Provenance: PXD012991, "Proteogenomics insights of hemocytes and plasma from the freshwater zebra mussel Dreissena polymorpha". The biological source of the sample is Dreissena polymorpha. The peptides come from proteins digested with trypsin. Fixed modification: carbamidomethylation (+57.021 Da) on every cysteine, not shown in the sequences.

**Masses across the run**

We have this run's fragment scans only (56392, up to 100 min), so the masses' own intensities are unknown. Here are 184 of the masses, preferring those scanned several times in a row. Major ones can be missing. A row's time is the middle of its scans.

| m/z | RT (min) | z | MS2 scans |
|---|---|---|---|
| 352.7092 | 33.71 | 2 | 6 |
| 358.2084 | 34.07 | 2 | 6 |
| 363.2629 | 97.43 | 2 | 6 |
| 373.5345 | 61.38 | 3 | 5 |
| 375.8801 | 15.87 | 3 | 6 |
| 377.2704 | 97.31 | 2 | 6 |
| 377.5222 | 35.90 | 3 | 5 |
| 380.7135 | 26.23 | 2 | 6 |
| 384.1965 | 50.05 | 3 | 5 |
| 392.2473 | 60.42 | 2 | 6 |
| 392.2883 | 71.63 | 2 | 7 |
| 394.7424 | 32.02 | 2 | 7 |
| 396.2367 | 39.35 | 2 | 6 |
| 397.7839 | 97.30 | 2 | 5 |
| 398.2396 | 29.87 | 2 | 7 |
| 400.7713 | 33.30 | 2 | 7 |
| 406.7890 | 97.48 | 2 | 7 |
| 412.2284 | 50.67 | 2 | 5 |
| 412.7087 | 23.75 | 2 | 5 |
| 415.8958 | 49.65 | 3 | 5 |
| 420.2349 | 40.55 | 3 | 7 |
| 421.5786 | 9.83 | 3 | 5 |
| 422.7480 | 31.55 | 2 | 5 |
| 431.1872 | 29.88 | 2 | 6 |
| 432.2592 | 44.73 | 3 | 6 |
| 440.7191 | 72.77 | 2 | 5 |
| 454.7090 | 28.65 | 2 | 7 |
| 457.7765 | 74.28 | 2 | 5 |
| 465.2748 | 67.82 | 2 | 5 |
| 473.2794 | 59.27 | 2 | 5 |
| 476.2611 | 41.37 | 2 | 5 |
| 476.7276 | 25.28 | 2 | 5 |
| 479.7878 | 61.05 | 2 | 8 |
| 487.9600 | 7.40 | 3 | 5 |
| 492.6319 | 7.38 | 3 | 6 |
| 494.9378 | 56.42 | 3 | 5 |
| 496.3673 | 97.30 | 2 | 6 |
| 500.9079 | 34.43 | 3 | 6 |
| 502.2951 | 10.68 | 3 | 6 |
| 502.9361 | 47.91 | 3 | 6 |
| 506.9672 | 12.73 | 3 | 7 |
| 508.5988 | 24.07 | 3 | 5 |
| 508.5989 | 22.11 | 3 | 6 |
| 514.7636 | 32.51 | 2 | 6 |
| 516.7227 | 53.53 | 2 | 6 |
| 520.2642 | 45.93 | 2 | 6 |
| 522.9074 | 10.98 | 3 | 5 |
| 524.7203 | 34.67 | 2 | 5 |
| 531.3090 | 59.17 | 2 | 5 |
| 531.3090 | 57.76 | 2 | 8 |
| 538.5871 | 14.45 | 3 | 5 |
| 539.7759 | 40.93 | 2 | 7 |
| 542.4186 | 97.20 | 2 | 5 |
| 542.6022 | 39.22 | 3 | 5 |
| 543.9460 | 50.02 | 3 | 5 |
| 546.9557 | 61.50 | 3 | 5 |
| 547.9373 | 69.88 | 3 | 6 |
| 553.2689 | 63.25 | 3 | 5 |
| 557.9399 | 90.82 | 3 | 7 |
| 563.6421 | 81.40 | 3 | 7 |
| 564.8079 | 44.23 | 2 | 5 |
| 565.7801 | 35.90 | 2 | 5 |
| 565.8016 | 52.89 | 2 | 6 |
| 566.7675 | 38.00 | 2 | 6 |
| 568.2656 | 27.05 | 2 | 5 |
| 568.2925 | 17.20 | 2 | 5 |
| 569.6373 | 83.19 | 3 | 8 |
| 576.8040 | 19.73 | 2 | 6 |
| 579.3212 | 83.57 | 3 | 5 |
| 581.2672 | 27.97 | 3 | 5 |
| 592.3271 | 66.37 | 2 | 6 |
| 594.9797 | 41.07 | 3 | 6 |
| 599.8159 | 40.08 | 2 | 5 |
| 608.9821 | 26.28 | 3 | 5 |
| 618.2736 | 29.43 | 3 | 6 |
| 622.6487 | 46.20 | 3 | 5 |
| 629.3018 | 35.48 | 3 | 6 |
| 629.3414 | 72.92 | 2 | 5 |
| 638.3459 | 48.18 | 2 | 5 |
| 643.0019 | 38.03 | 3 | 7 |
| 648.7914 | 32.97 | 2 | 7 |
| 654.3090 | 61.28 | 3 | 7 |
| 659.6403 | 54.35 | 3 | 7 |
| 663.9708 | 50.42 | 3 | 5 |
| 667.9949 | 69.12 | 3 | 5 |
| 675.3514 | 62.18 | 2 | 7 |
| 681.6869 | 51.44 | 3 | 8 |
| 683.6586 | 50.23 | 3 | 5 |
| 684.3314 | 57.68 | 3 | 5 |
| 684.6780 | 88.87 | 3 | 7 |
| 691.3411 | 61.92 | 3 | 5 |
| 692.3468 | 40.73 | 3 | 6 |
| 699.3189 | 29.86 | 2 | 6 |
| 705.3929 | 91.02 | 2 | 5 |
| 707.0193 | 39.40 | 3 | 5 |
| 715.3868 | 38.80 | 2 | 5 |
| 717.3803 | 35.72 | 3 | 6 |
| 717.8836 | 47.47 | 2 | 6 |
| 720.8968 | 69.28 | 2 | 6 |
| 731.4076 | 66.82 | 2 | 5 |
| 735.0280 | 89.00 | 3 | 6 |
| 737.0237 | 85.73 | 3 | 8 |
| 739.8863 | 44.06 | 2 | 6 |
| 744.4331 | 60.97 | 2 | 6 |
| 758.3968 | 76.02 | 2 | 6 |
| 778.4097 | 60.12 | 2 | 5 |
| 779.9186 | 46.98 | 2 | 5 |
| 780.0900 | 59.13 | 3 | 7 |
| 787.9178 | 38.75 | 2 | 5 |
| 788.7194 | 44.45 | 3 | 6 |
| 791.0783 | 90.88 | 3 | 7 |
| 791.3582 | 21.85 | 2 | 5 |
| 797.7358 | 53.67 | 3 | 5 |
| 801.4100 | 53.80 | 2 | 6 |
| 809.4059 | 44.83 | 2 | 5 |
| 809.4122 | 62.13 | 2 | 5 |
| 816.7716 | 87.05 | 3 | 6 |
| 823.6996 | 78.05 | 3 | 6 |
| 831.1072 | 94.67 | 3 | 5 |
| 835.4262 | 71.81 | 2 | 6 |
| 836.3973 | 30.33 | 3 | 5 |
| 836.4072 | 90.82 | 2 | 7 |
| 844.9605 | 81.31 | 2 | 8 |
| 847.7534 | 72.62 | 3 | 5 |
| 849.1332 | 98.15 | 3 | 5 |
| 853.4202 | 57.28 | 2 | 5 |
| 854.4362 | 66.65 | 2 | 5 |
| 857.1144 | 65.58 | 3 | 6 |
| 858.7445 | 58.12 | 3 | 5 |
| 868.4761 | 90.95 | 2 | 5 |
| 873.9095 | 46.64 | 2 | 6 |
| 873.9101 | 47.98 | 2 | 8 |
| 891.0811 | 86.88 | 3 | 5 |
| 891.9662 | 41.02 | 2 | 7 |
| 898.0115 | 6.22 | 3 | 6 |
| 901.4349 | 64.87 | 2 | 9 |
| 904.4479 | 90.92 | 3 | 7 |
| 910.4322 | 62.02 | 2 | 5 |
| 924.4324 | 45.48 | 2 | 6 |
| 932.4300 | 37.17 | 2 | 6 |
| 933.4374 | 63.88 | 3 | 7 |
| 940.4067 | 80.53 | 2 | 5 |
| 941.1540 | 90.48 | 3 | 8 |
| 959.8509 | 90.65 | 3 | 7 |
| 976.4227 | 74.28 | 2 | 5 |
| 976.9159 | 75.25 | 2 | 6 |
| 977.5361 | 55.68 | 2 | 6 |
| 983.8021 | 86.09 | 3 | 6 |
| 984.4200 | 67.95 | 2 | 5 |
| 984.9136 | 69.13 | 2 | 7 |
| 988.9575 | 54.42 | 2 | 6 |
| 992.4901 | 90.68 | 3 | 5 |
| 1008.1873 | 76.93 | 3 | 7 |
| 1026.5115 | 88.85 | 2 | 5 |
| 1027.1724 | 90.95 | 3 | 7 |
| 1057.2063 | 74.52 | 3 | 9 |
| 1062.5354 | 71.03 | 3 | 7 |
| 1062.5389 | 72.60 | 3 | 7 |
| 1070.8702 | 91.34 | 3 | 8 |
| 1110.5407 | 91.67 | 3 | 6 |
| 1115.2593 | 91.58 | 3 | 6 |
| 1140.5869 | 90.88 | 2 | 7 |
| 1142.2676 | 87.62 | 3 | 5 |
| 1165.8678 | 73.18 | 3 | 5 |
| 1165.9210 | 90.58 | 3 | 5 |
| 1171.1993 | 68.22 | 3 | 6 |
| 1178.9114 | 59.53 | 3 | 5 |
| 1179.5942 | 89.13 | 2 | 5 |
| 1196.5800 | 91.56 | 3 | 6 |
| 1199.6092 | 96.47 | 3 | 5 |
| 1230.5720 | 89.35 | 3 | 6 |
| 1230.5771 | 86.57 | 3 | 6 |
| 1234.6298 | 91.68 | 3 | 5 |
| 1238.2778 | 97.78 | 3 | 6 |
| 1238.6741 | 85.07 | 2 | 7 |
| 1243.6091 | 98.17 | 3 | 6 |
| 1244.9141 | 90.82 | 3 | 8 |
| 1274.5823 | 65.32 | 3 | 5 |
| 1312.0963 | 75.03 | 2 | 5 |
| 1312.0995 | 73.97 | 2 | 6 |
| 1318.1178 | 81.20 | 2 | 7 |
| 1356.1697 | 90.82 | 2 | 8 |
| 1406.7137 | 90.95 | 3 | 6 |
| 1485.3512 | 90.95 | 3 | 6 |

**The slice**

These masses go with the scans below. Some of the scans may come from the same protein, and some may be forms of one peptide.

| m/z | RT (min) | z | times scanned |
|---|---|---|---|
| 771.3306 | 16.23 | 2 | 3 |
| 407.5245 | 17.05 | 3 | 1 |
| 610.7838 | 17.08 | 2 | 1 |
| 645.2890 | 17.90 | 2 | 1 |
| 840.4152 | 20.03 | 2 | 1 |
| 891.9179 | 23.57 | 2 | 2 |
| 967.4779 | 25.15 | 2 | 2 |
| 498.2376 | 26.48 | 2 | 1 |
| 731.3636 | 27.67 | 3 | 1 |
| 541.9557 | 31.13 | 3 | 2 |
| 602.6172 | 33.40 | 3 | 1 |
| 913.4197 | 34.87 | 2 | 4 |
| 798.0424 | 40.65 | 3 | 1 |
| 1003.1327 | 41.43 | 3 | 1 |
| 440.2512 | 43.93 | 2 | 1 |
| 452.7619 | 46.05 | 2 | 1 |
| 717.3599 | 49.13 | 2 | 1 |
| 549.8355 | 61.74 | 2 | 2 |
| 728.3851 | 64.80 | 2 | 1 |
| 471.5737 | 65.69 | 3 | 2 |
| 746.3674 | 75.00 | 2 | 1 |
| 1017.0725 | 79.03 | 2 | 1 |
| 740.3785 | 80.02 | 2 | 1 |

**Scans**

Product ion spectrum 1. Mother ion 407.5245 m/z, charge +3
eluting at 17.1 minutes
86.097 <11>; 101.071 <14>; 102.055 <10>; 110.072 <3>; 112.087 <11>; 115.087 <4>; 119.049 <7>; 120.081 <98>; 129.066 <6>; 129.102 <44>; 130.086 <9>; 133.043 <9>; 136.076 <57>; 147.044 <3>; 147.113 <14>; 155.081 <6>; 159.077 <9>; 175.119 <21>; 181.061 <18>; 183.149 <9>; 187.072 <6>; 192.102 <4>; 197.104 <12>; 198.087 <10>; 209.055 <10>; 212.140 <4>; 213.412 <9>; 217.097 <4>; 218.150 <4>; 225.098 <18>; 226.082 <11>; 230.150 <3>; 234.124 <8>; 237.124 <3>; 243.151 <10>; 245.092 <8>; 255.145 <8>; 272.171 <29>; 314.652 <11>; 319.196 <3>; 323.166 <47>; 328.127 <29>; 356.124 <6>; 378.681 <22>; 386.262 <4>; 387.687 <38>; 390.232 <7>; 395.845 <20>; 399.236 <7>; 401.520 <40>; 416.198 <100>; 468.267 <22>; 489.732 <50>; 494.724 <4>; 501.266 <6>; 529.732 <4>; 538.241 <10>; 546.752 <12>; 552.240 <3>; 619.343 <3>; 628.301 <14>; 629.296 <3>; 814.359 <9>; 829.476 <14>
Possible identities: {"QNFGECGRPR": "99%"}
Protein: alpha-mannosidase (DPMN_035724, A0A9D4M9P2)
Fragment annotation: 175.119: y1, 272.171: y2, 243.151: y4^2+, 323.166: y5^2+, 387.687: y6^2+, 416.198: y7^2+, 489.732: y8^2+, 546.752: y9^2+, 255.145: y2-NH3, 468.267: y4-NH3, 628.301: y5-NH3, 314.652: y5-NH3^2+, 378.681: y6-H2O^2+, 814.359: y7-NH3, 538.241: y9-NH3^2+, 225.098: b2-H2O, 226.082: b2-NH3, 101.071: a1, 401.520: precursor-H2O^3+, 159.077: internal GE-CO, 187.072: internal GE, 102.055: imm E, 112.087: imm R-NH3, 120.081: imm F, 133.043: imm C(cam)

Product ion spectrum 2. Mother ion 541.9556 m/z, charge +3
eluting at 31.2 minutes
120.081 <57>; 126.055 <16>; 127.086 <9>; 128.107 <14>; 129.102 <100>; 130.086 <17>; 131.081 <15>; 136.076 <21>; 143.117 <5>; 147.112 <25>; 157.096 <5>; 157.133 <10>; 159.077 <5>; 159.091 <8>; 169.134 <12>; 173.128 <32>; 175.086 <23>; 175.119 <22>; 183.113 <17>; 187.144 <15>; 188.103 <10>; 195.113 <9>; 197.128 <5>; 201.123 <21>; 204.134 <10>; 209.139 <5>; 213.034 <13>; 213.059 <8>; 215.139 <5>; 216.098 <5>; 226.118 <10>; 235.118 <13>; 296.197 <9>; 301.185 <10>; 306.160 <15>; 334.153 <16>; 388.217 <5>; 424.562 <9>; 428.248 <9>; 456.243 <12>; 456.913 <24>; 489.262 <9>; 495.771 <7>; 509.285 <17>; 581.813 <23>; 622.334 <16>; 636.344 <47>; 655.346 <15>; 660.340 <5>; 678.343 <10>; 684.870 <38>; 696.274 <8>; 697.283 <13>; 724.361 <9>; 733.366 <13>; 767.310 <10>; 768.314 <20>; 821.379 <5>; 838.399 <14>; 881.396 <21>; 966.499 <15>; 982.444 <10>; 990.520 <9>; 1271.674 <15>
Possible identities: {"NTVFPVKNYEKER": "99%"}
Protein: Uncharacterized protein (DPMN_152213, A0A9D4FJZ9)
Fragment annotation: 175.119: y1, 724.361: y5, 838.399: y6, 966.499: y7, 581.813: y9^2+, 655.346: y10^2+, 216.098: b2, 821.379: y6-NH3, 188.103: a2, 120.081: imm F, 136.076: imm Y

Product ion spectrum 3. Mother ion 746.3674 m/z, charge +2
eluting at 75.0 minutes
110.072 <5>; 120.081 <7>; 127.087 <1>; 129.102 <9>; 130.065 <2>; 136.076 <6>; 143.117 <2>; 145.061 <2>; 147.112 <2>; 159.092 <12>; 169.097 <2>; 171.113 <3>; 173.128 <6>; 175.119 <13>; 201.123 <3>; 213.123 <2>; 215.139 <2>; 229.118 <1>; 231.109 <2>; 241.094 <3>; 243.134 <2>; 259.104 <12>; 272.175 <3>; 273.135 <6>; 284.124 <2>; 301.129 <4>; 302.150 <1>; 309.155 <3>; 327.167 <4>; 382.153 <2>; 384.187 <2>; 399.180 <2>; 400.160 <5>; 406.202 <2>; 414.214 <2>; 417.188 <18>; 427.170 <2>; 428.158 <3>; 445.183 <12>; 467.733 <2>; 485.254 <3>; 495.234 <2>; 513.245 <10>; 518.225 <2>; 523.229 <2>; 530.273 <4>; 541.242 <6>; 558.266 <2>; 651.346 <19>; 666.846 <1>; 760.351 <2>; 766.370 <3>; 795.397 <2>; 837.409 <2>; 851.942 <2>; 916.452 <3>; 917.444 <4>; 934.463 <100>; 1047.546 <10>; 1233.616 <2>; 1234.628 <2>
Possible identities: {"GSNWIPADSFLER": "99%"}
Protein: beta-mannosidase (DPMN_076550, A0A9D3YNA2)
Fragment annotation: 175.119: y1, 651.346: y5, 766.370: y6, 837.409: y7, 934.463: y8, 467.733: y8^2+, 1047.546: y9, 1233.616: y10, 145.061: b2, 259.104: b3, 445.183: b4, 558.266: b5, 916.452: y8-H2O, 917.444: y8-NH3, 241.094: b3-H2O, 427.170: b4-H2O, 428.158: b4-NH3, 541.242: b5-NH3, 231.109: a3, 417.188: a4, 530.273: a5, 169.097: internal PA, 215.139: internal LE-CO, 243.134: internal LE, 273.135: internal NW-CO, 284.124: internal PAD, 301.129: internal NW, 414.214: internal NWI, 518.225: internal PADSF, 120.081: imm F, 159.092: imm W, 1234.628: y10 isotope

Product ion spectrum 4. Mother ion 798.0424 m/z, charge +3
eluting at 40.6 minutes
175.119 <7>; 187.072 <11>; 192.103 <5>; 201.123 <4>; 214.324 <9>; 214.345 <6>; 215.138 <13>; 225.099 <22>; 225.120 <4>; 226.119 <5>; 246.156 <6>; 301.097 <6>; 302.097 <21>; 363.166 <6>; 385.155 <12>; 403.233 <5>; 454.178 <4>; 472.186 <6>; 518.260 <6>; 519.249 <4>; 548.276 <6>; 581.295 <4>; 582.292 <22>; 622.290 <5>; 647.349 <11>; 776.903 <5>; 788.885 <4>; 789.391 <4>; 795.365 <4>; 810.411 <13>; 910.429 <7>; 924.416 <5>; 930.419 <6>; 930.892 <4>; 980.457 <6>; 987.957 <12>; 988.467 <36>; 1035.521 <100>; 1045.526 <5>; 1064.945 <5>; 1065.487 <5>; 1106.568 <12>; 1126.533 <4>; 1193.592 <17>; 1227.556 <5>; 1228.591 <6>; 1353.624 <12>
Possible identities: no reliable match
Several fragments fit a peptide of similar m/z: EICSAPQYVTGGASR [z=2] - 175.119: y1, 548.276: y6, 647.349: y7, 810.411: y8, 1035.521: y10, 1193.592: y12, 1353.624: y13

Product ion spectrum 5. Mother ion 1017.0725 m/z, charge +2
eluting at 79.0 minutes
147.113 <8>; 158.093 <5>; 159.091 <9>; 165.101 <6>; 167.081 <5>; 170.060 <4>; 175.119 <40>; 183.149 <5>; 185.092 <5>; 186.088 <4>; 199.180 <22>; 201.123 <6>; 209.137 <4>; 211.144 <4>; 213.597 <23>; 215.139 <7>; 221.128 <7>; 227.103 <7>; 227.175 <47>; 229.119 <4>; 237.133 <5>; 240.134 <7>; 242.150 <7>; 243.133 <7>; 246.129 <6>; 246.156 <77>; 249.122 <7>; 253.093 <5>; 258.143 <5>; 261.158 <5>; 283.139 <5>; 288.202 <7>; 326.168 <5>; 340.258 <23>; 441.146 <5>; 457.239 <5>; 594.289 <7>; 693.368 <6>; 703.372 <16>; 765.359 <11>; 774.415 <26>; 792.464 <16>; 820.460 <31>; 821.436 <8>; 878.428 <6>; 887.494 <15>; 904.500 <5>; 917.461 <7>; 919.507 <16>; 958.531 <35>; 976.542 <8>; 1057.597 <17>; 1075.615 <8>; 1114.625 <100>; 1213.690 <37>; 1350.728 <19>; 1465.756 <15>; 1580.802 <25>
Possible identities: {"ILLIDDHVGVAIAGLTADAR": "99%"}
Protein: Proteasome subunit alpha type (DPMN_044911, A0A9D4HZ59)
Fragment annotation: 175.119: y1, 246.156: y2, 703.372: y7, 774.415: y8, 887.494: y9, 958.531: y10, 1057.597: y11, 1114.625: y12, 1213.690: y13, 1580.802: y16, 227.175: b2, 340.258: b3, 820.460: b7, 976.542: b9, 1075.615: b10, 158.093: y1-NH3, 792.464: b16-H2O^2+, 199.180: a2, 201.123: internal ID-CO, 215.139: internal LT, 229.119: internal ID, 237.133: internal HV, 242.150: internal IAG, 253.093: internal DH

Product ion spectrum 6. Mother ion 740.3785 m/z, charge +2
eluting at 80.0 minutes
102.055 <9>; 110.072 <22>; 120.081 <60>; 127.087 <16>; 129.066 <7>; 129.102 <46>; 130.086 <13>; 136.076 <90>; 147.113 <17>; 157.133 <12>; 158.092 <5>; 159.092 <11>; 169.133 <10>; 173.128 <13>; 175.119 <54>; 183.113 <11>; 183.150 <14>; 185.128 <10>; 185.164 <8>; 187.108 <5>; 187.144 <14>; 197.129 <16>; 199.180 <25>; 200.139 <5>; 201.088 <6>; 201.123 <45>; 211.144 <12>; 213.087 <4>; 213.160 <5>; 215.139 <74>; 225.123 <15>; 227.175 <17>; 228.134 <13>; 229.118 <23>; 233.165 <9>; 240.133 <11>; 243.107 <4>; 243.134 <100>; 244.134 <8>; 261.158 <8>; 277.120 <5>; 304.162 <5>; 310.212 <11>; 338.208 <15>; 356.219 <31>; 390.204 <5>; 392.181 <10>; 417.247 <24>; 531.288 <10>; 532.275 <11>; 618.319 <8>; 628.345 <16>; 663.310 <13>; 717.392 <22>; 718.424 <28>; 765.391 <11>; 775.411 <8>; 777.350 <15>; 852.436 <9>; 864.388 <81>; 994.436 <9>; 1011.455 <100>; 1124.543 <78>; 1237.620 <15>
Possible identities: {"ELILFSNMDLER": "99%"}
Protein: DNA topoisomerase 2 (DPMN_188826, A0A9D4IBP9)
Fragment annotation: 175.119: y1, 304.162: y2, 417.247: y3, 532.275: y4, 663.310: y5, 777.350: y6, 864.388: y7, 1011.455: y8, 1124.543: y9, 1237.620: y10, 243.134: b2, 356.219: b3, 158.092: y1-NH3, 994.436: y8-NH3, 225.123: b2-H2O, 338.208: b3-H2O, 102.055: a1, 215.139: a2, 199.180: internal LI-CO, 201.123: internal DL-CO, 227.175: internal LI, 229.118: internal DL, 233.165: internal LF-CO, 261.158: internal LF, 120.081: imm F

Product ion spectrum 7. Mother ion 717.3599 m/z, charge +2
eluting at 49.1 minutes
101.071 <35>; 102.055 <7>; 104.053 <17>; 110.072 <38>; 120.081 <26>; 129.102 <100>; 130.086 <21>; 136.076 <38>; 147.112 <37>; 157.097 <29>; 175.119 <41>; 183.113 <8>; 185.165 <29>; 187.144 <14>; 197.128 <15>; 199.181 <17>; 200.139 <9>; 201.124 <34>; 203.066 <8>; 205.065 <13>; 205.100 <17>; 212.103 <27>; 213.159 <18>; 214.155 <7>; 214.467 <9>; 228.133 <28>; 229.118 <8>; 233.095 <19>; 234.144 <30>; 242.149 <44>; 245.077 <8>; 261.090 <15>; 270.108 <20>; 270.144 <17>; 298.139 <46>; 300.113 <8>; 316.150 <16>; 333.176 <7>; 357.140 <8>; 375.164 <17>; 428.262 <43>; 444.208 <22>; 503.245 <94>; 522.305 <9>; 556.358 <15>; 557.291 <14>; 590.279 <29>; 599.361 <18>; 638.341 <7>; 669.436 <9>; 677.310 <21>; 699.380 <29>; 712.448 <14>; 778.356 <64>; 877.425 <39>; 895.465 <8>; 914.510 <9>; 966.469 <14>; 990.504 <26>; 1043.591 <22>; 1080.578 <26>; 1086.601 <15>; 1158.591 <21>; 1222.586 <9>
Possible identities: {"DSLQLVTSSPGDSK": "99%"}
Protein: protein kinase C (DPMN_157110, A0A9D4EHH7)
Fragment annotation: 147.112: y1, 234.144: y2, 503.245: y5, 590.279: y6, 677.310: y7, 778.356: y8, 877.425: y9, 990.504: y10, 203.066: b2, 316.150: b3, 444.208: b4, 557.291: b5, 129.102: y1-H2O, 130.086: y1-NH3, 298.139: b3-H2O, 270.108: internal PGD, 357.140: internal SPGD, 101.071: imm Q

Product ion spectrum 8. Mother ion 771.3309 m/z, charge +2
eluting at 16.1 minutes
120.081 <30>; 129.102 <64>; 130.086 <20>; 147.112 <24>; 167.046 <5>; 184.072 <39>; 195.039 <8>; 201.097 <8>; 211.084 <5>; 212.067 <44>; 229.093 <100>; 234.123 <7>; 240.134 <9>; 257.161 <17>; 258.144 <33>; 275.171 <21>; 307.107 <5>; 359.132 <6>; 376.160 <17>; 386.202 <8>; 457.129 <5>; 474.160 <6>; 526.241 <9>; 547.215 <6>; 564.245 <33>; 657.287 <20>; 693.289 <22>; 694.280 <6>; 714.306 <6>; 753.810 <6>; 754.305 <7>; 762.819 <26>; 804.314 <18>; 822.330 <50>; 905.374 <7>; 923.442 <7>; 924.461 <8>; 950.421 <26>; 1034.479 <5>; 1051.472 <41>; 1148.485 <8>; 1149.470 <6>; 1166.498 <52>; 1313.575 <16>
Possible identities: no reliable match

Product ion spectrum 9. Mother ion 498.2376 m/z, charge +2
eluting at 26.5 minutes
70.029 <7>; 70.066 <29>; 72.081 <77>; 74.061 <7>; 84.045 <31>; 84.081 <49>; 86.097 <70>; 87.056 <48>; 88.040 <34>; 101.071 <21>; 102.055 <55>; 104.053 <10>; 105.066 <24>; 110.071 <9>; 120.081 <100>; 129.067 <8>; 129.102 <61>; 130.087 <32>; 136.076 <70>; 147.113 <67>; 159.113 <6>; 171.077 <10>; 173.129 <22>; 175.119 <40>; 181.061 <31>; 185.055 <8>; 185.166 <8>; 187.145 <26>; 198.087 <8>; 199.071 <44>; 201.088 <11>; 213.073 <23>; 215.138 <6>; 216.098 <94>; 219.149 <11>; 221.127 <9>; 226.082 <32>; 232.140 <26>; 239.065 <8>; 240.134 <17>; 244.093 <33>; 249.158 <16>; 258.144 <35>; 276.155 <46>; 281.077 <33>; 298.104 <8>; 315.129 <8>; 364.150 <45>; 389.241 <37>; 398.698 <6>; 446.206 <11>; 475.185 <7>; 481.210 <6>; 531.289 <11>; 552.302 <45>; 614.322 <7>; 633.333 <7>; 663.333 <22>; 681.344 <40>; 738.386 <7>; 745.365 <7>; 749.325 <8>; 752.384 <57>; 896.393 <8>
Possible identities: {"NEAEYIEK": "99%"}
Protein: Acetyl-coenzyme A carboxylase carboxyl transferase subunit beta domain-containing protein (DPMN_132503, A0A9D4FW99)
Fragment annotation: 147.113: y1, 276.155: y2, 389.241: y3, 552.302: y4, 681.344: y5, 752.384: y6, 244.093: b2, 315.129: b3, 129.102: y1-H2O, 130.087: y1-NH3, 258.144: y2-H2O, 663.333: y5-H2O, 226.082: b2-H2O, 298.104: b3-NH3, 87.056: a1, 216.098: a2, 201.088: internal EA, 364.150: internal AEY, 84.045: imm E-H2O, 84.081: imm K-NH3, 86.097: imm L/I, 102.055: imm E, 136.076: imm Y

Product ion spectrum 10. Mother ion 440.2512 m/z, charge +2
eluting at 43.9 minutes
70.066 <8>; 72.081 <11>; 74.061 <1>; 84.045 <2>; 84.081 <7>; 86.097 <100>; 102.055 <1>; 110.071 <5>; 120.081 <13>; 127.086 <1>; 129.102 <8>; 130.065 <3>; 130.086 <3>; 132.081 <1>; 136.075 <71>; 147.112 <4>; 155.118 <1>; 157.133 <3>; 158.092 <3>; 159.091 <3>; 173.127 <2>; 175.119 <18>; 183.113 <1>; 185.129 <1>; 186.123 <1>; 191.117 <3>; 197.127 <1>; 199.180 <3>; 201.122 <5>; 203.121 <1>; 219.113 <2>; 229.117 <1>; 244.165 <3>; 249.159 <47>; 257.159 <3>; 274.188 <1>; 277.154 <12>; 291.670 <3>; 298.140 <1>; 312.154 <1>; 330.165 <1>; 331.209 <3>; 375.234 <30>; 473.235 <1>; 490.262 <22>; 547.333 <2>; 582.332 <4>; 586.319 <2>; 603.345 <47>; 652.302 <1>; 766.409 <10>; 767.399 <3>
Possible identities: {"LYIDTVR": "95%"}
Protein: beta-mannosidase (DPMN_076550, A0A9D3YNA2)
Fragment annotation: 175.119: y1, 274.188: y2, 375.234: y3, 490.262: y4, 603.345: y5, 766.409: y6, 277.154: b2, 158.092: y1-NH3, 257.159: y2-NH3, 473.235: y4-NH3, 586.319: y5-NH3, 249.159: a2, 173.127: internal TV-CO, 183.113: internal TV-H2O, 201.122: internal TV, 229.117: internal ID, 312.154: internal IDT-H2O, 330.165: internal IDT, 72.081: imm V, 74.061: imm T, 86.097: imm L/I, 136.075: imm Y

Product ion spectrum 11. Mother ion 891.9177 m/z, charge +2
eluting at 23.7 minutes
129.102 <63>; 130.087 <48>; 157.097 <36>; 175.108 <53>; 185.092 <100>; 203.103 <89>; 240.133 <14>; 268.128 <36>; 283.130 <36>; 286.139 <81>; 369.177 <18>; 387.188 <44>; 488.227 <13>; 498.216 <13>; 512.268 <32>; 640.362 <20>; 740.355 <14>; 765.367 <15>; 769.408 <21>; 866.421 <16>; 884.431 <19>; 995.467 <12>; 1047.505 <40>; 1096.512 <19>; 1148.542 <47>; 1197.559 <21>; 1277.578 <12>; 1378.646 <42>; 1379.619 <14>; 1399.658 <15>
Possible identities: {"TTTTTETYDEKKTTY": "99%"}
Protein: MARVEL domain-containing protein (DPMN_070540, A0A9D3Z5A5)
Fragment annotation: 283.130: y2, 512.268: y4, 640.362: y5, 769.408: y6, 884.431: y7, 1047.505: y8, 1148.542: y9, 1277.578: y10, 1378.646: y11, 740.355: y12^2+, 203.103: b2, 1399.658: b12, 866.421: y7-H2O, 185.092: b2-H2O, 286.139: b3-H2O, 387.188: b4-H2O, 488.227: b5-H2O, 175.108: a2

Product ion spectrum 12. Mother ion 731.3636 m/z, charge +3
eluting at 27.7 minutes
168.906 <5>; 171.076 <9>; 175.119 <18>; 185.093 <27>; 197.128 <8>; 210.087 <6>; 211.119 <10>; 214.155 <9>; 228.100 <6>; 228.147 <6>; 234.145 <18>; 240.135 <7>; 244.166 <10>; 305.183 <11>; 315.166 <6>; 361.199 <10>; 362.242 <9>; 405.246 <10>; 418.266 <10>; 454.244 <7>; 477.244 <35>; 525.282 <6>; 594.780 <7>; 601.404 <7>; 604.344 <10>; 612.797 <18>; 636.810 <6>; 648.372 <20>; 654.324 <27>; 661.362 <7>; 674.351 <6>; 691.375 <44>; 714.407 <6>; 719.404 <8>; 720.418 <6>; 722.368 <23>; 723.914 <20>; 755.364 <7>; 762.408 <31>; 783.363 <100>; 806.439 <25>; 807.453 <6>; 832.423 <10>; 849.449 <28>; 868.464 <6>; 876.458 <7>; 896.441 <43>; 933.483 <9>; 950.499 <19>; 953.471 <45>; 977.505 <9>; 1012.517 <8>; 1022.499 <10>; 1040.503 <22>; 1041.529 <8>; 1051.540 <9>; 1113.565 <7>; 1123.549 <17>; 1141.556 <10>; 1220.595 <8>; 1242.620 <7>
Possible identities: {"ARPEAEEIGSTTTSASAQK(carb)SK": "90%"}
Protein: Signal peptidase complex subunit 1 (DPMN_119604, A0A9D4JS31)
Fragment annotation: 234.145: y2, 405.246: y3, 604.344: y5, 691.375: y6, 762.408: y7, 849.449: y8, 950.499: y9, 1051.540: y10, 228.147: b2, 454.244: b4, 525.282: b5, 654.324: b6, 783.363: b7, 896.441: b8, 953.471: b9, 477.244: b9^2+, 1040.503: b10, 1141.556: b11, 1242.620: b12, 674.351: y6-NH3, 832.423: y8-NH3, 211.119: b2-NH3, 1022.499: b10-H2O, 1123.549: b11-H2O, 612.797: b12-H2O^2+, 1113.565: a11

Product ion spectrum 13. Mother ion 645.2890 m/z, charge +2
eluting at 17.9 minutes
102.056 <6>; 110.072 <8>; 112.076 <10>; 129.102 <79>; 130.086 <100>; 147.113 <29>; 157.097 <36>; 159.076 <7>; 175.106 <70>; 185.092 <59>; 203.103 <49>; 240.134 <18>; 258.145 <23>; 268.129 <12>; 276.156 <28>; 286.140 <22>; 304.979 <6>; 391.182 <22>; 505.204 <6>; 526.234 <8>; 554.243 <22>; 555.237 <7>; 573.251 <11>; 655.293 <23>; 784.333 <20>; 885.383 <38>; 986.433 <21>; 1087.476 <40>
Against scan 11, this peptide measures about 493.26 Da lighter. Recurring here: scan 11's b2. Shifted by that mass: scan 11's y6 to 276.156 (y2 here), y7 to 391.182 (y3 here), y8 to 554.243 (y4 here), y9 to 655.293 (y5 here), y10 to 784.333 (y6 here).
Possible identities: {"TTTTTETYDEK": "99%"}
Protein: MARVEL domain-containing protein (DPMN_070540, A0A9D3Z5A5)
Fragment annotation: 147.113: y1, 276.156: y2, 391.182: y3, 554.243: y4, 655.293: y5, 784.333: y6, 885.383: y7, 986.433: y8, 1087.476: y9, 203.103: b2, 129.102: y1-H2O, 130.086: y1-NH3, 258.145: y2-H2O, 185.092: b2-H2O, 286.140: b3-H2O, 175.106: a2, 102.056: imm E

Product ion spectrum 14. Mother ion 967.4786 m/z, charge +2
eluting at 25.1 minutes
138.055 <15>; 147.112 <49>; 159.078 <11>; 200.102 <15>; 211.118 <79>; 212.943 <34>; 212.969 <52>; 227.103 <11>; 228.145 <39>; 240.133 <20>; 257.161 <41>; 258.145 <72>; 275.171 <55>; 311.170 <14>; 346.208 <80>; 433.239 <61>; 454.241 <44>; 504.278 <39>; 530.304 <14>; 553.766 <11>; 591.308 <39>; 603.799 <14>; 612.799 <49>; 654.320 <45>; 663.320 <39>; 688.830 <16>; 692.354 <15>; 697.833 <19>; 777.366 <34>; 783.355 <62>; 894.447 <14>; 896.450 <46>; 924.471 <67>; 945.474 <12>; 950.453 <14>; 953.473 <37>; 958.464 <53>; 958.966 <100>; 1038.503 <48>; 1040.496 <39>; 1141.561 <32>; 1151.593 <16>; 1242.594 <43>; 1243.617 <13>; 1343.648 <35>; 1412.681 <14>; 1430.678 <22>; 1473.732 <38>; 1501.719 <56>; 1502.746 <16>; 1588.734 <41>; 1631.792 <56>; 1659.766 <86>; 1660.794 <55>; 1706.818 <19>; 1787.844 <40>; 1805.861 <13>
Against scan 12, the neutral mass is about 258.13 Da lighter. Recurring here: that scan's b4, b6, b7, b8, b9, b10, b11 and b12. Moved by the same mass: scan 12's y5 to 346.208 (y3 here), y6 to 433.239 (y4 here), y7 to 504.278 (y5 here).
Possible identities: {"ARPEAEEIGSTTTSASAQK": "99%"}
Protein: Signal peptidase complex subunit 1 (DPMN_119604, A0A9D4JS31)
Fragment annotation: 147.112: y1, 275.171: y2, 346.208: y3, 433.239: y4, 504.278: y5, 591.308: y6, 692.354: y7, 894.447: y9, 1038.503: y11, 1151.593: y12, 1706.818: y17, 228.145: b2, 454.241: b4, 654.320: b6, 783.355: b7, 896.450: b8, 953.473: b9, 1040.496: b10, 1141.561: b11, 1242.594: b12, 1343.648: b13, 1430.678: b14, 1501.719: b15, 1588.734: b16, 1659.766: b17, 1787.844: b18, 257.161: y2-H2O, 258.145: y2-NH3, 211.118: b2-NH3, 612.799: b12-H2O^2+, 663.320: b13-H2O^2+, 1412.681: b14-H2O, 1631.792: a17, 958.464: precursor-H2O^2+, 958.966: precursor-NH3^2+, 159.078: internal SA, 200.102: internal AQ, 227.103: internal PE

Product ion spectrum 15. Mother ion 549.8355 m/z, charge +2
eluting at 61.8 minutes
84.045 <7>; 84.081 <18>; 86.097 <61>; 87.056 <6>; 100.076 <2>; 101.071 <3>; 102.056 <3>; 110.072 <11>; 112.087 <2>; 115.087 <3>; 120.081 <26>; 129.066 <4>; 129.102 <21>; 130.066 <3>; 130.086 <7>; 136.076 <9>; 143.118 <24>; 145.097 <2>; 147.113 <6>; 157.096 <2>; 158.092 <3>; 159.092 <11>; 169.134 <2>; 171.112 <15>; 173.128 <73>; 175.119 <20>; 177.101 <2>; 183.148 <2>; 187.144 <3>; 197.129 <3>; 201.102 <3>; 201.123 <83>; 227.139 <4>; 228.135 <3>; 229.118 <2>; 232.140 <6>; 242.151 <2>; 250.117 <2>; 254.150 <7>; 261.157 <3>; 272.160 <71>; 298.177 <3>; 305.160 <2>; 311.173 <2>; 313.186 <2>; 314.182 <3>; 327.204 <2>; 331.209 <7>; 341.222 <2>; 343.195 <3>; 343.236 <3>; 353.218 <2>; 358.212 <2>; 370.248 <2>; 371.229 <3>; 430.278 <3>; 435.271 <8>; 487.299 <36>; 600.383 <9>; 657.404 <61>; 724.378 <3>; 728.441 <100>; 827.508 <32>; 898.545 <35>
Possible identities: {"SLAVAGLGVVGR": "99%"}
Protein: DNA topoisomerase 2 (DPMN_188826, A0A9D4IBP9)
Fragment annotation: 175.119: y1, 232.140: y2, 331.209: y3, 430.278: y4, 487.299: y5, 600.383: y6, 657.404: y7, 728.441: y8, 827.508: y9, 898.545: y10, 201.123: b2, 272.160: b3, 371.229: b4, 158.092: y1-NH3, 314.182: y3-NH3, 254.150: b3-H2O, 353.218: b4-H2O, 173.128: a2, 343.236: a4, 101.071: internal AG-CO, 129.066: internal AG, 129.102: internal GV-CO, 143.118: internal AV-CO, 157.096: internal GV, 171.112: internal AV, 228.135: internal VAG, 242.151: internal AVA, 313.186: internal GVVG, 327.204: internal GLGV, 86.097: imm L/I, 112.087: imm R-NH3

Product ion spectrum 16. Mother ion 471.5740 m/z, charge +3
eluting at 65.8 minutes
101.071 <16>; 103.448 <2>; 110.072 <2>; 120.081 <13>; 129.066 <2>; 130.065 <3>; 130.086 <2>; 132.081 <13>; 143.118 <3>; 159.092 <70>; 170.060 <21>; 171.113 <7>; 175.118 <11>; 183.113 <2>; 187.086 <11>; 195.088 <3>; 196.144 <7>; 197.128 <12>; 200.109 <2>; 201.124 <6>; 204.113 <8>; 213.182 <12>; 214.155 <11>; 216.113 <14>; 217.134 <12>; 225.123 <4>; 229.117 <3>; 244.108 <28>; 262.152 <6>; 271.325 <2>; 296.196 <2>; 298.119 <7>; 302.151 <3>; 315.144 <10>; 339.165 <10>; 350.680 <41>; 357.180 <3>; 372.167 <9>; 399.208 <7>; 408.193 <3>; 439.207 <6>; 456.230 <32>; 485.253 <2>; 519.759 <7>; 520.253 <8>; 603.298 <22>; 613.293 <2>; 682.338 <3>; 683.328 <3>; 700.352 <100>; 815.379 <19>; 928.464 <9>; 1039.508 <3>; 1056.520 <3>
Possible identities: {"IGWQIDPFGHSR": "99%"}
Protein: alpha-mannosidase (DPMN_035724, A0A9D4M9P2)
Fragment annotation: 175.118: y1, 262.152: y2, 399.208: y3, 200.109: y3^2+, 456.230: y4, 603.298: y5, 302.151: y5^2+, 700.352: y6, 350.680: y6^2+, 815.379: y7, 408.193: y7^2+, 928.464: y8, 1056.520: y9, 171.113: b2, 485.253: b4, 439.207: y4-NH3, 682.338: y6-H2O, 683.328: y6-NH3, 519.759: y9-H2O^2+, 520.253: y9-NH3^2+, 613.293: y10-NH3^2+, 143.118: a2, 195.088: internal GH, 201.124: internal ID-CO, 216.113: internal GW-CO, 229.117: internal ID, 244.108: internal GW, 315.144: internal WQ, 357.180: internal QID, 372.167: internal GWQ, 101.071: imm Q, 110.072: imm H, 120.081: imm F, 159.092: imm W

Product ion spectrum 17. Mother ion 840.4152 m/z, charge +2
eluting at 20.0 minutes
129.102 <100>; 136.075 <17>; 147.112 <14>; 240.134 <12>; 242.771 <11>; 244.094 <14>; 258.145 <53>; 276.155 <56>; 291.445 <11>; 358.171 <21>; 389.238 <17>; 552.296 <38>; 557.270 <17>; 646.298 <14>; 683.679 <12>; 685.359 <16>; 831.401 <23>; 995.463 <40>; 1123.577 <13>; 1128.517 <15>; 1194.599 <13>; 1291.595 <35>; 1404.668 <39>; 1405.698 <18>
Against scan 9, this peptide measures about 684.36 Da heavier. The peaks in common include scan 9's y1, y2, y3 and y4.
Possible identities: {"GGKDQAKNEAEYIEK": "99%"}
Protein: Acetyl-coenzyme A carboxylase carboxyl transferase subunit beta domain-containing protein (DPMN_132503, A0A9D4FW99)
Fragment annotation: 147.112: y1, 276.155: y2, 389.238: y3, 552.296: y4, 995.463: y8, 1194.599: y10, 358.171: b4, 557.270: b6, 685.359: b7, 1128.517: b11, 1291.595: b12, 646.298: b12^2+, 1404.668: b13, 129.102: y1-H2O, 258.145: y2-H2O, 831.401: precursor-H2O^2+, 244.094: internal DQ, 136.075: imm Y

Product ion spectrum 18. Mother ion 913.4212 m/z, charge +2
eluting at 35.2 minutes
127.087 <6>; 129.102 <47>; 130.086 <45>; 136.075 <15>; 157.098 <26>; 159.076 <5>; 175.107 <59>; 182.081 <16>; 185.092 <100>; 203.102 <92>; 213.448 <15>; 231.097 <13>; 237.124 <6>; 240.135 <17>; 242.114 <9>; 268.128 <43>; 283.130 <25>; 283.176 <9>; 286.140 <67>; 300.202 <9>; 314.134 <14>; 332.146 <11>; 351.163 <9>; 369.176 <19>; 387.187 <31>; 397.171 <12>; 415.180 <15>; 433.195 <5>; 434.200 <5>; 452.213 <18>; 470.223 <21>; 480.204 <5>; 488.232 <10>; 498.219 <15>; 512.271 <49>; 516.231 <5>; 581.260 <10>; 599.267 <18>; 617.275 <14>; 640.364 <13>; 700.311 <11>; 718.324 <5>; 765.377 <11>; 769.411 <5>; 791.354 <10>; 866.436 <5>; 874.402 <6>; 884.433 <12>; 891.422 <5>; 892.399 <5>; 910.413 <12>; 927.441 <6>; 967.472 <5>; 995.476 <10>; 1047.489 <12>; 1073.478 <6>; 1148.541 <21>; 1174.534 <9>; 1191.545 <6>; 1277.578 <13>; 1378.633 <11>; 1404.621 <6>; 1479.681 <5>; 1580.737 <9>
Possible identities: unknown

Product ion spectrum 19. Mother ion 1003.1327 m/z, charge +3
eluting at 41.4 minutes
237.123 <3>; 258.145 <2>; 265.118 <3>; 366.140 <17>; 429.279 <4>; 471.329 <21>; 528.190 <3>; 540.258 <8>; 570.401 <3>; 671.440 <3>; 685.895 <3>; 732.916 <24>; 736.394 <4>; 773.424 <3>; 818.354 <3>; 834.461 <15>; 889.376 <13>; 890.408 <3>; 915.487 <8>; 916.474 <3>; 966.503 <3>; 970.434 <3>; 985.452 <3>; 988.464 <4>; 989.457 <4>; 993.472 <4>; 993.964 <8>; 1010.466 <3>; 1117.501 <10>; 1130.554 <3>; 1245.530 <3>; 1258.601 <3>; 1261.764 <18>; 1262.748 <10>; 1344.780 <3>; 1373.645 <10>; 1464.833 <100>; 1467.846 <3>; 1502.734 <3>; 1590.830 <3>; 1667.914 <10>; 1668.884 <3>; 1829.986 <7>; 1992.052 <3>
Possible identities: {"EAMGVVQHHDGVSGTEKQEVAYDYAMR": "90%"}
Protein: alpha-mannosidase (DPMN_035724, A0A9D4M9P2)
Fragment annotation: 540.258: y4, 818.354: y6, 889.376: y7, 988.464: y8, 1117.501: y9, 1373.645: y11, 989.457: b9, 1010.466: b19^2+, 970.434: y8-H2O

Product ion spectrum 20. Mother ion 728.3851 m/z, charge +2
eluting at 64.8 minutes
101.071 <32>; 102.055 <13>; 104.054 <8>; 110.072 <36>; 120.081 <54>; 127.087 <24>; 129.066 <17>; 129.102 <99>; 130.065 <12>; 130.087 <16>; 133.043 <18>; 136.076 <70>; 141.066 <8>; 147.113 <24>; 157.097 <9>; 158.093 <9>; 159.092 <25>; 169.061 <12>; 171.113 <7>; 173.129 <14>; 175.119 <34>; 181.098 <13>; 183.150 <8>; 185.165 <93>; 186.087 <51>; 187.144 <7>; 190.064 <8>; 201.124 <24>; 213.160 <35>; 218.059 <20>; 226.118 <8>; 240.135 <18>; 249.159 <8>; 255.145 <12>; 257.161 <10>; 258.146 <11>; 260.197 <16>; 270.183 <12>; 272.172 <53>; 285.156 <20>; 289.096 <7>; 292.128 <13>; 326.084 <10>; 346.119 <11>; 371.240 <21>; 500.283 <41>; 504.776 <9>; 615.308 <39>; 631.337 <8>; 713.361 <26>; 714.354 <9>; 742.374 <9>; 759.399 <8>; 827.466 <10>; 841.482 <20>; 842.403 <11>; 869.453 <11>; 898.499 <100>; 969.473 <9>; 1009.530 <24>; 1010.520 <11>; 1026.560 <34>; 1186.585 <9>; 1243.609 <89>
Possible identities: {"LVGCQGLLDEVPR": "99%"}
Protein: protein kinase C (DPMN_157110, A0A9D4EHH7)
Fragment annotation: 175.119: y1, 272.172: y2, 371.240: y3, 500.283: y4, 615.308: y5, 841.482: y7, 898.499: y8, 1026.560: y9, 1186.585: y10, 1243.609: y11, 213.160: b2, 270.183: b3, 158.093: y1-NH3, 255.145: y2-NH3, 1009.530: y9-NH3, 504.776: y9-H2O^2+, 185.165: a2, 129.102: internal VG-CO, 157.097: internal VG, 171.113: internal GL, 186.087: internal QG, 190.064: internal GC-CO, 218.059: internal GC, 289.096: internal CQ, 346.119: internal GCQ, 101.071: imm Q, 102.055: imm E, 133.043: imm C(cam)

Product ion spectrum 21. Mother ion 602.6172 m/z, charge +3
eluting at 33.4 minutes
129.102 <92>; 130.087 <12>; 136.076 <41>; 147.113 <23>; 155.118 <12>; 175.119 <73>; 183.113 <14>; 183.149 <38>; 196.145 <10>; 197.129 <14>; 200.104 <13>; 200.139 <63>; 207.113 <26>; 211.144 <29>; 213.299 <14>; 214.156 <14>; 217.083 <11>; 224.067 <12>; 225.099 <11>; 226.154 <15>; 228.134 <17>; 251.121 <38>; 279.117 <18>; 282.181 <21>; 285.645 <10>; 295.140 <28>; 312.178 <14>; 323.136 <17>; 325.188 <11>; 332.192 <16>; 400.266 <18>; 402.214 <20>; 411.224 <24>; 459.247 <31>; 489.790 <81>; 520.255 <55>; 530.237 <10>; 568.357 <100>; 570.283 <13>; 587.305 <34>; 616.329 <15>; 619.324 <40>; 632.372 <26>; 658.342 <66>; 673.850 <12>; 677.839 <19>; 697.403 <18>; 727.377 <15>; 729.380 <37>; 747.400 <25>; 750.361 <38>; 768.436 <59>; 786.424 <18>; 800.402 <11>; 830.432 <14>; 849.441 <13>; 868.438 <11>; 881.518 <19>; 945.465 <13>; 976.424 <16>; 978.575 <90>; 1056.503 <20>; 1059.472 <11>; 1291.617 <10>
Possible identities: {"MFVHSGTTDTAAQFHR": "99%"}
Protein: alpha-mannosidase (DPMN_035724, A0A9D4M9P2)
Fragment annotation: 175.119: y1, 312.178: y2, 459.247: y3, 587.305: y4, 658.342: y5, 729.380: y6, 830.432: y7, 945.465: y8, 1291.617: y12, 279.117: b2, 976.424: b9, 570.283: y4-NH3, 285.645: y4-NH3^2+, 530.237: b10-H2O^2+, 251.121: a2

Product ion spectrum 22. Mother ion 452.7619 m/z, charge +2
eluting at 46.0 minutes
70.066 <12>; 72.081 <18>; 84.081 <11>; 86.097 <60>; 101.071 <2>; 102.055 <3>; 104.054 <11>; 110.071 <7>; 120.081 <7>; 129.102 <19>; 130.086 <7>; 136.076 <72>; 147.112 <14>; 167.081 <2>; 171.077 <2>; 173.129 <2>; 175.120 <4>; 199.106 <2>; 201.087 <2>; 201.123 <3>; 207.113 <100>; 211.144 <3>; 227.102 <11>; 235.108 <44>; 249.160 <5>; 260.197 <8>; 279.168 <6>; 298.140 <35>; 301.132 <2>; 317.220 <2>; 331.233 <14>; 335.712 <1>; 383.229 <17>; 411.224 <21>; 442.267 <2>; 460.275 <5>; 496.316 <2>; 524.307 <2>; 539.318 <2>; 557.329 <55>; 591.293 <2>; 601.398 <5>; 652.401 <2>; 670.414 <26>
Possible identities: {"AYLPEAIK": "99%"}
Protein: Signal peptidase complex subunit 1 (DPMN_119604, A0A9D4JS31)
Fragment annotation: 147.112: y1, 260.197: y2, 331.233: y3, 460.275: y4, 557.329: y5, 279.168: y5^2+, 670.414: y6, 335.712: y6^2+, 235.108: b2, 129.102: y1-H2O, 130.086: y1-NH3, 442.267: y4-H2O, 539.318: y5-H2O, 652.401: y6-H2O, 207.113: a2, 199.106: internal PE-CO, 201.087: internal EA, 211.144: internal LP, 227.102: internal PE, 298.140: internal PEA, 411.224: internal LPEA, 70.066: imm P, 84.081: imm K-NH3, 86.097: imm L/I, 102.055: imm E, 136.076: imm Y

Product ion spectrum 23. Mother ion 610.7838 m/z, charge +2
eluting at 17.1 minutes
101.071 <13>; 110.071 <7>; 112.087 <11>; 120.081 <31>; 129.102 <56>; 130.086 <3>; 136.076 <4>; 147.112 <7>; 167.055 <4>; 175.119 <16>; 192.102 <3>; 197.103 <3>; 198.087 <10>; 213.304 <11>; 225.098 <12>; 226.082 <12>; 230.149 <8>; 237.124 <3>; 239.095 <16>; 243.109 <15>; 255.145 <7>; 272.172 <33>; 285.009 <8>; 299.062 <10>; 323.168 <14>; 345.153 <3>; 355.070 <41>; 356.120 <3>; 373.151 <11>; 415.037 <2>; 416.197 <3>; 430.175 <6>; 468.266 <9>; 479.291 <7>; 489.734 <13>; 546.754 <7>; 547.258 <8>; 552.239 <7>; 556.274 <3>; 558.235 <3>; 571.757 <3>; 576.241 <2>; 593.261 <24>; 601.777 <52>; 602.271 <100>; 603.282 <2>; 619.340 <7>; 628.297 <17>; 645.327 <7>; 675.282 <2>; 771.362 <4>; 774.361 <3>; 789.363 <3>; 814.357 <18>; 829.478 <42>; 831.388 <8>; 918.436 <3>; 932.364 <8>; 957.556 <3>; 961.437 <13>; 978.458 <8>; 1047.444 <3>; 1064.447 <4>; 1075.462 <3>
Same neutral mass as scan 1, at another charge and at about the same time. The peaks in common include scan 1's y1, y2, y5^2+, y7^2+, y8^2+ and y9^2+.
Possible identities: {"QNFGECGRPR": "99%"}
Protein: alpha-mannosidase (DPMN_035724, A0A9D4M9P2)
Fragment annotation: 175.119: y1, 272.172: y2, 645.327: y5, 323.168: y5^2+, 774.361: y6, 831.388: y7, 416.197: y7^2+, 978.458: y8, 489.734: y8^2+, 546.754: y9^2+, 243.109: b2, 576.241: b5, 255.145: y2-NH3, 468.266: y4-NH3, 628.297: y5-NH3, 814.357: y7-NH3, 961.437: y8-NH3, 225.098: b2-H2O, 226.082: b2-NH3, 373.151: b3-NH3, 430.175: b4-NH3, 558.235: b5-H2O, 932.364: b8-NH3, 101.071: a1, 601.777: precursor-H2O^2+, 602.271: precursor-NH3^2+, 112.087: imm R-NH3, 120.081: imm F, 547.258: y9^2+ isotope

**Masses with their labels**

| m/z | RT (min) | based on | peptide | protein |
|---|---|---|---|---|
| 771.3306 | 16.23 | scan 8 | no label | - |
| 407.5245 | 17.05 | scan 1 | QNFGECGRPR | alpha-mannosidase (A0A9D4M9P2) |
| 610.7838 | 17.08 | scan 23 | QNFGECGRPR | alpha-mannosidase (A0A9D4M9P2) |
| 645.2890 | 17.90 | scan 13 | TTTTTETYDEK | MARVEL domain-containing protein (A0A9D3Z5A5) |
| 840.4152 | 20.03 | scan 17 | GGKDQAKNEAEYIEK | Acetyl-coenzyme A carboxylase carboxyl transferase subunit beta domain-containing protein (A0A9D4FW99) |
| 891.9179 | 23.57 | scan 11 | TTTTTETYDEKKTTY | MARVEL domain-containing protein (A0A9D3Z5A5) |
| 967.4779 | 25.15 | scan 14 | ARPEAEEIGSTTTSASAQK | Signal peptidase complex subunit 1 (A0A9D4JS31) |
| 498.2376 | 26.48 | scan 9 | NEAEYIEK | Acetyl-coenzyme A carboxylase carboxyl transferase subunit beta domain-containing protein (A0A9D4FW99) |
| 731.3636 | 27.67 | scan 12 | ARPEAEEIGSTTTSASAQK(carb)SK | Signal peptidase complex subunit 1 (A0A9D4JS31) |
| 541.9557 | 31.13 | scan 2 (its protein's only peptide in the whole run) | NTVFPVKNYEKER | Uncharacterized protein (A0A9D4FJZ9) (rests on one peptide) |
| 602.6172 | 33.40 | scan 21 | MFVHSGTTDTAAQFHR | alpha-mannosidase (A0A9D4M9P2) |
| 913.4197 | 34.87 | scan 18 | no label | - |
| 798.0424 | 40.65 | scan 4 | no label | - |
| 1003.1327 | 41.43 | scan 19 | EAMGVVQHHDGVSGTEKQEVAYDYAMR | alpha-mannosidase (A0A9D4M9P2) |
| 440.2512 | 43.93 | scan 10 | LYIDTVR | beta-mannosidase (A0A9D3YNA2) |
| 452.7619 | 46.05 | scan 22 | AYLPEAIK | Signal peptidase complex subunit 1 (A0A9D4JS31) |
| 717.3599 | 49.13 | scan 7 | DSLQLVTSSPGDSK | protein kinase C (A0A9D4EHH7) |
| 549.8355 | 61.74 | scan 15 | SLAVAGLGVVGR | DNA topoisomerase 2 (A0A9D4IBP9) |
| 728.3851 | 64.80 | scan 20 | LVGCQGLLDEVPR | protein kinase C (A0A9D4EHH7) |
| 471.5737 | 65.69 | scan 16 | IGWQIDPFGHSR | alpha-mannosidase (A0A9D4M9P2) |
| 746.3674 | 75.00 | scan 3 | GSNWIPADSFLER | beta-mannosidase (A0A9D3YNA2) |
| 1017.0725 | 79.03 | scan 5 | ILLIDDHVGVAIAGLTADAR | Proteasome subunit alpha type (A0A9D4HZ59) |
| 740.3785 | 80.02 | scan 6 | ELILFSNMDLER | DNA topoisomerase 2 (A0A9D4IBP9) |

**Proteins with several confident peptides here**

- Scans 1, 16, 19, 21 and 23: 4 peptides of alpha-mannosidase (DPMN_035724, A0A9D4M9P2). These scans cover residues 474-495, 730-756 and 1148-1163 of its 1342 residues.
- Scans 3 and 10: 2 peptides of beta-mannosidase (DPMN_076550, A0A9D3YNA2). These scans cover residues 352-364 and 481-487 of its 923 residues.
- Scans 6 and 15: 2 peptides of DNA topoisomerase 2 (DPMN_188826, A0A9D4IBP9). These scans cover residues 504-515 and 739-750 of its 1661 residues.
- Scans 7 and 20: 2 peptides of protein kinase C (DPMN_157110, A0A9D4EHH7). These scans cover residues 319-331 and 334-347 of its 982 residues.
- Scans 9 and 17: 2 peptides of Acetyl-coenzyme A carboxylase carboxyl transferase subunit beta domain-containing protein (DPMN_132503, A0A9D4FW99). These scans cover residues 102-116 of its 157 residues.
- Scans 11 and 13: 2 peptides of MARVEL domain-containing protein (DPMN_070540, A0A9D3Z5A5). These scans cover residues 151-165 of its 165 residues.
- Scans 12, 14 and 22: 3 peptides of Signal peptidase complex subunit 1 (DPMN_119604, A0A9D4JS31). These scans cover residues 5-12 and 86-106 of its 109 residues.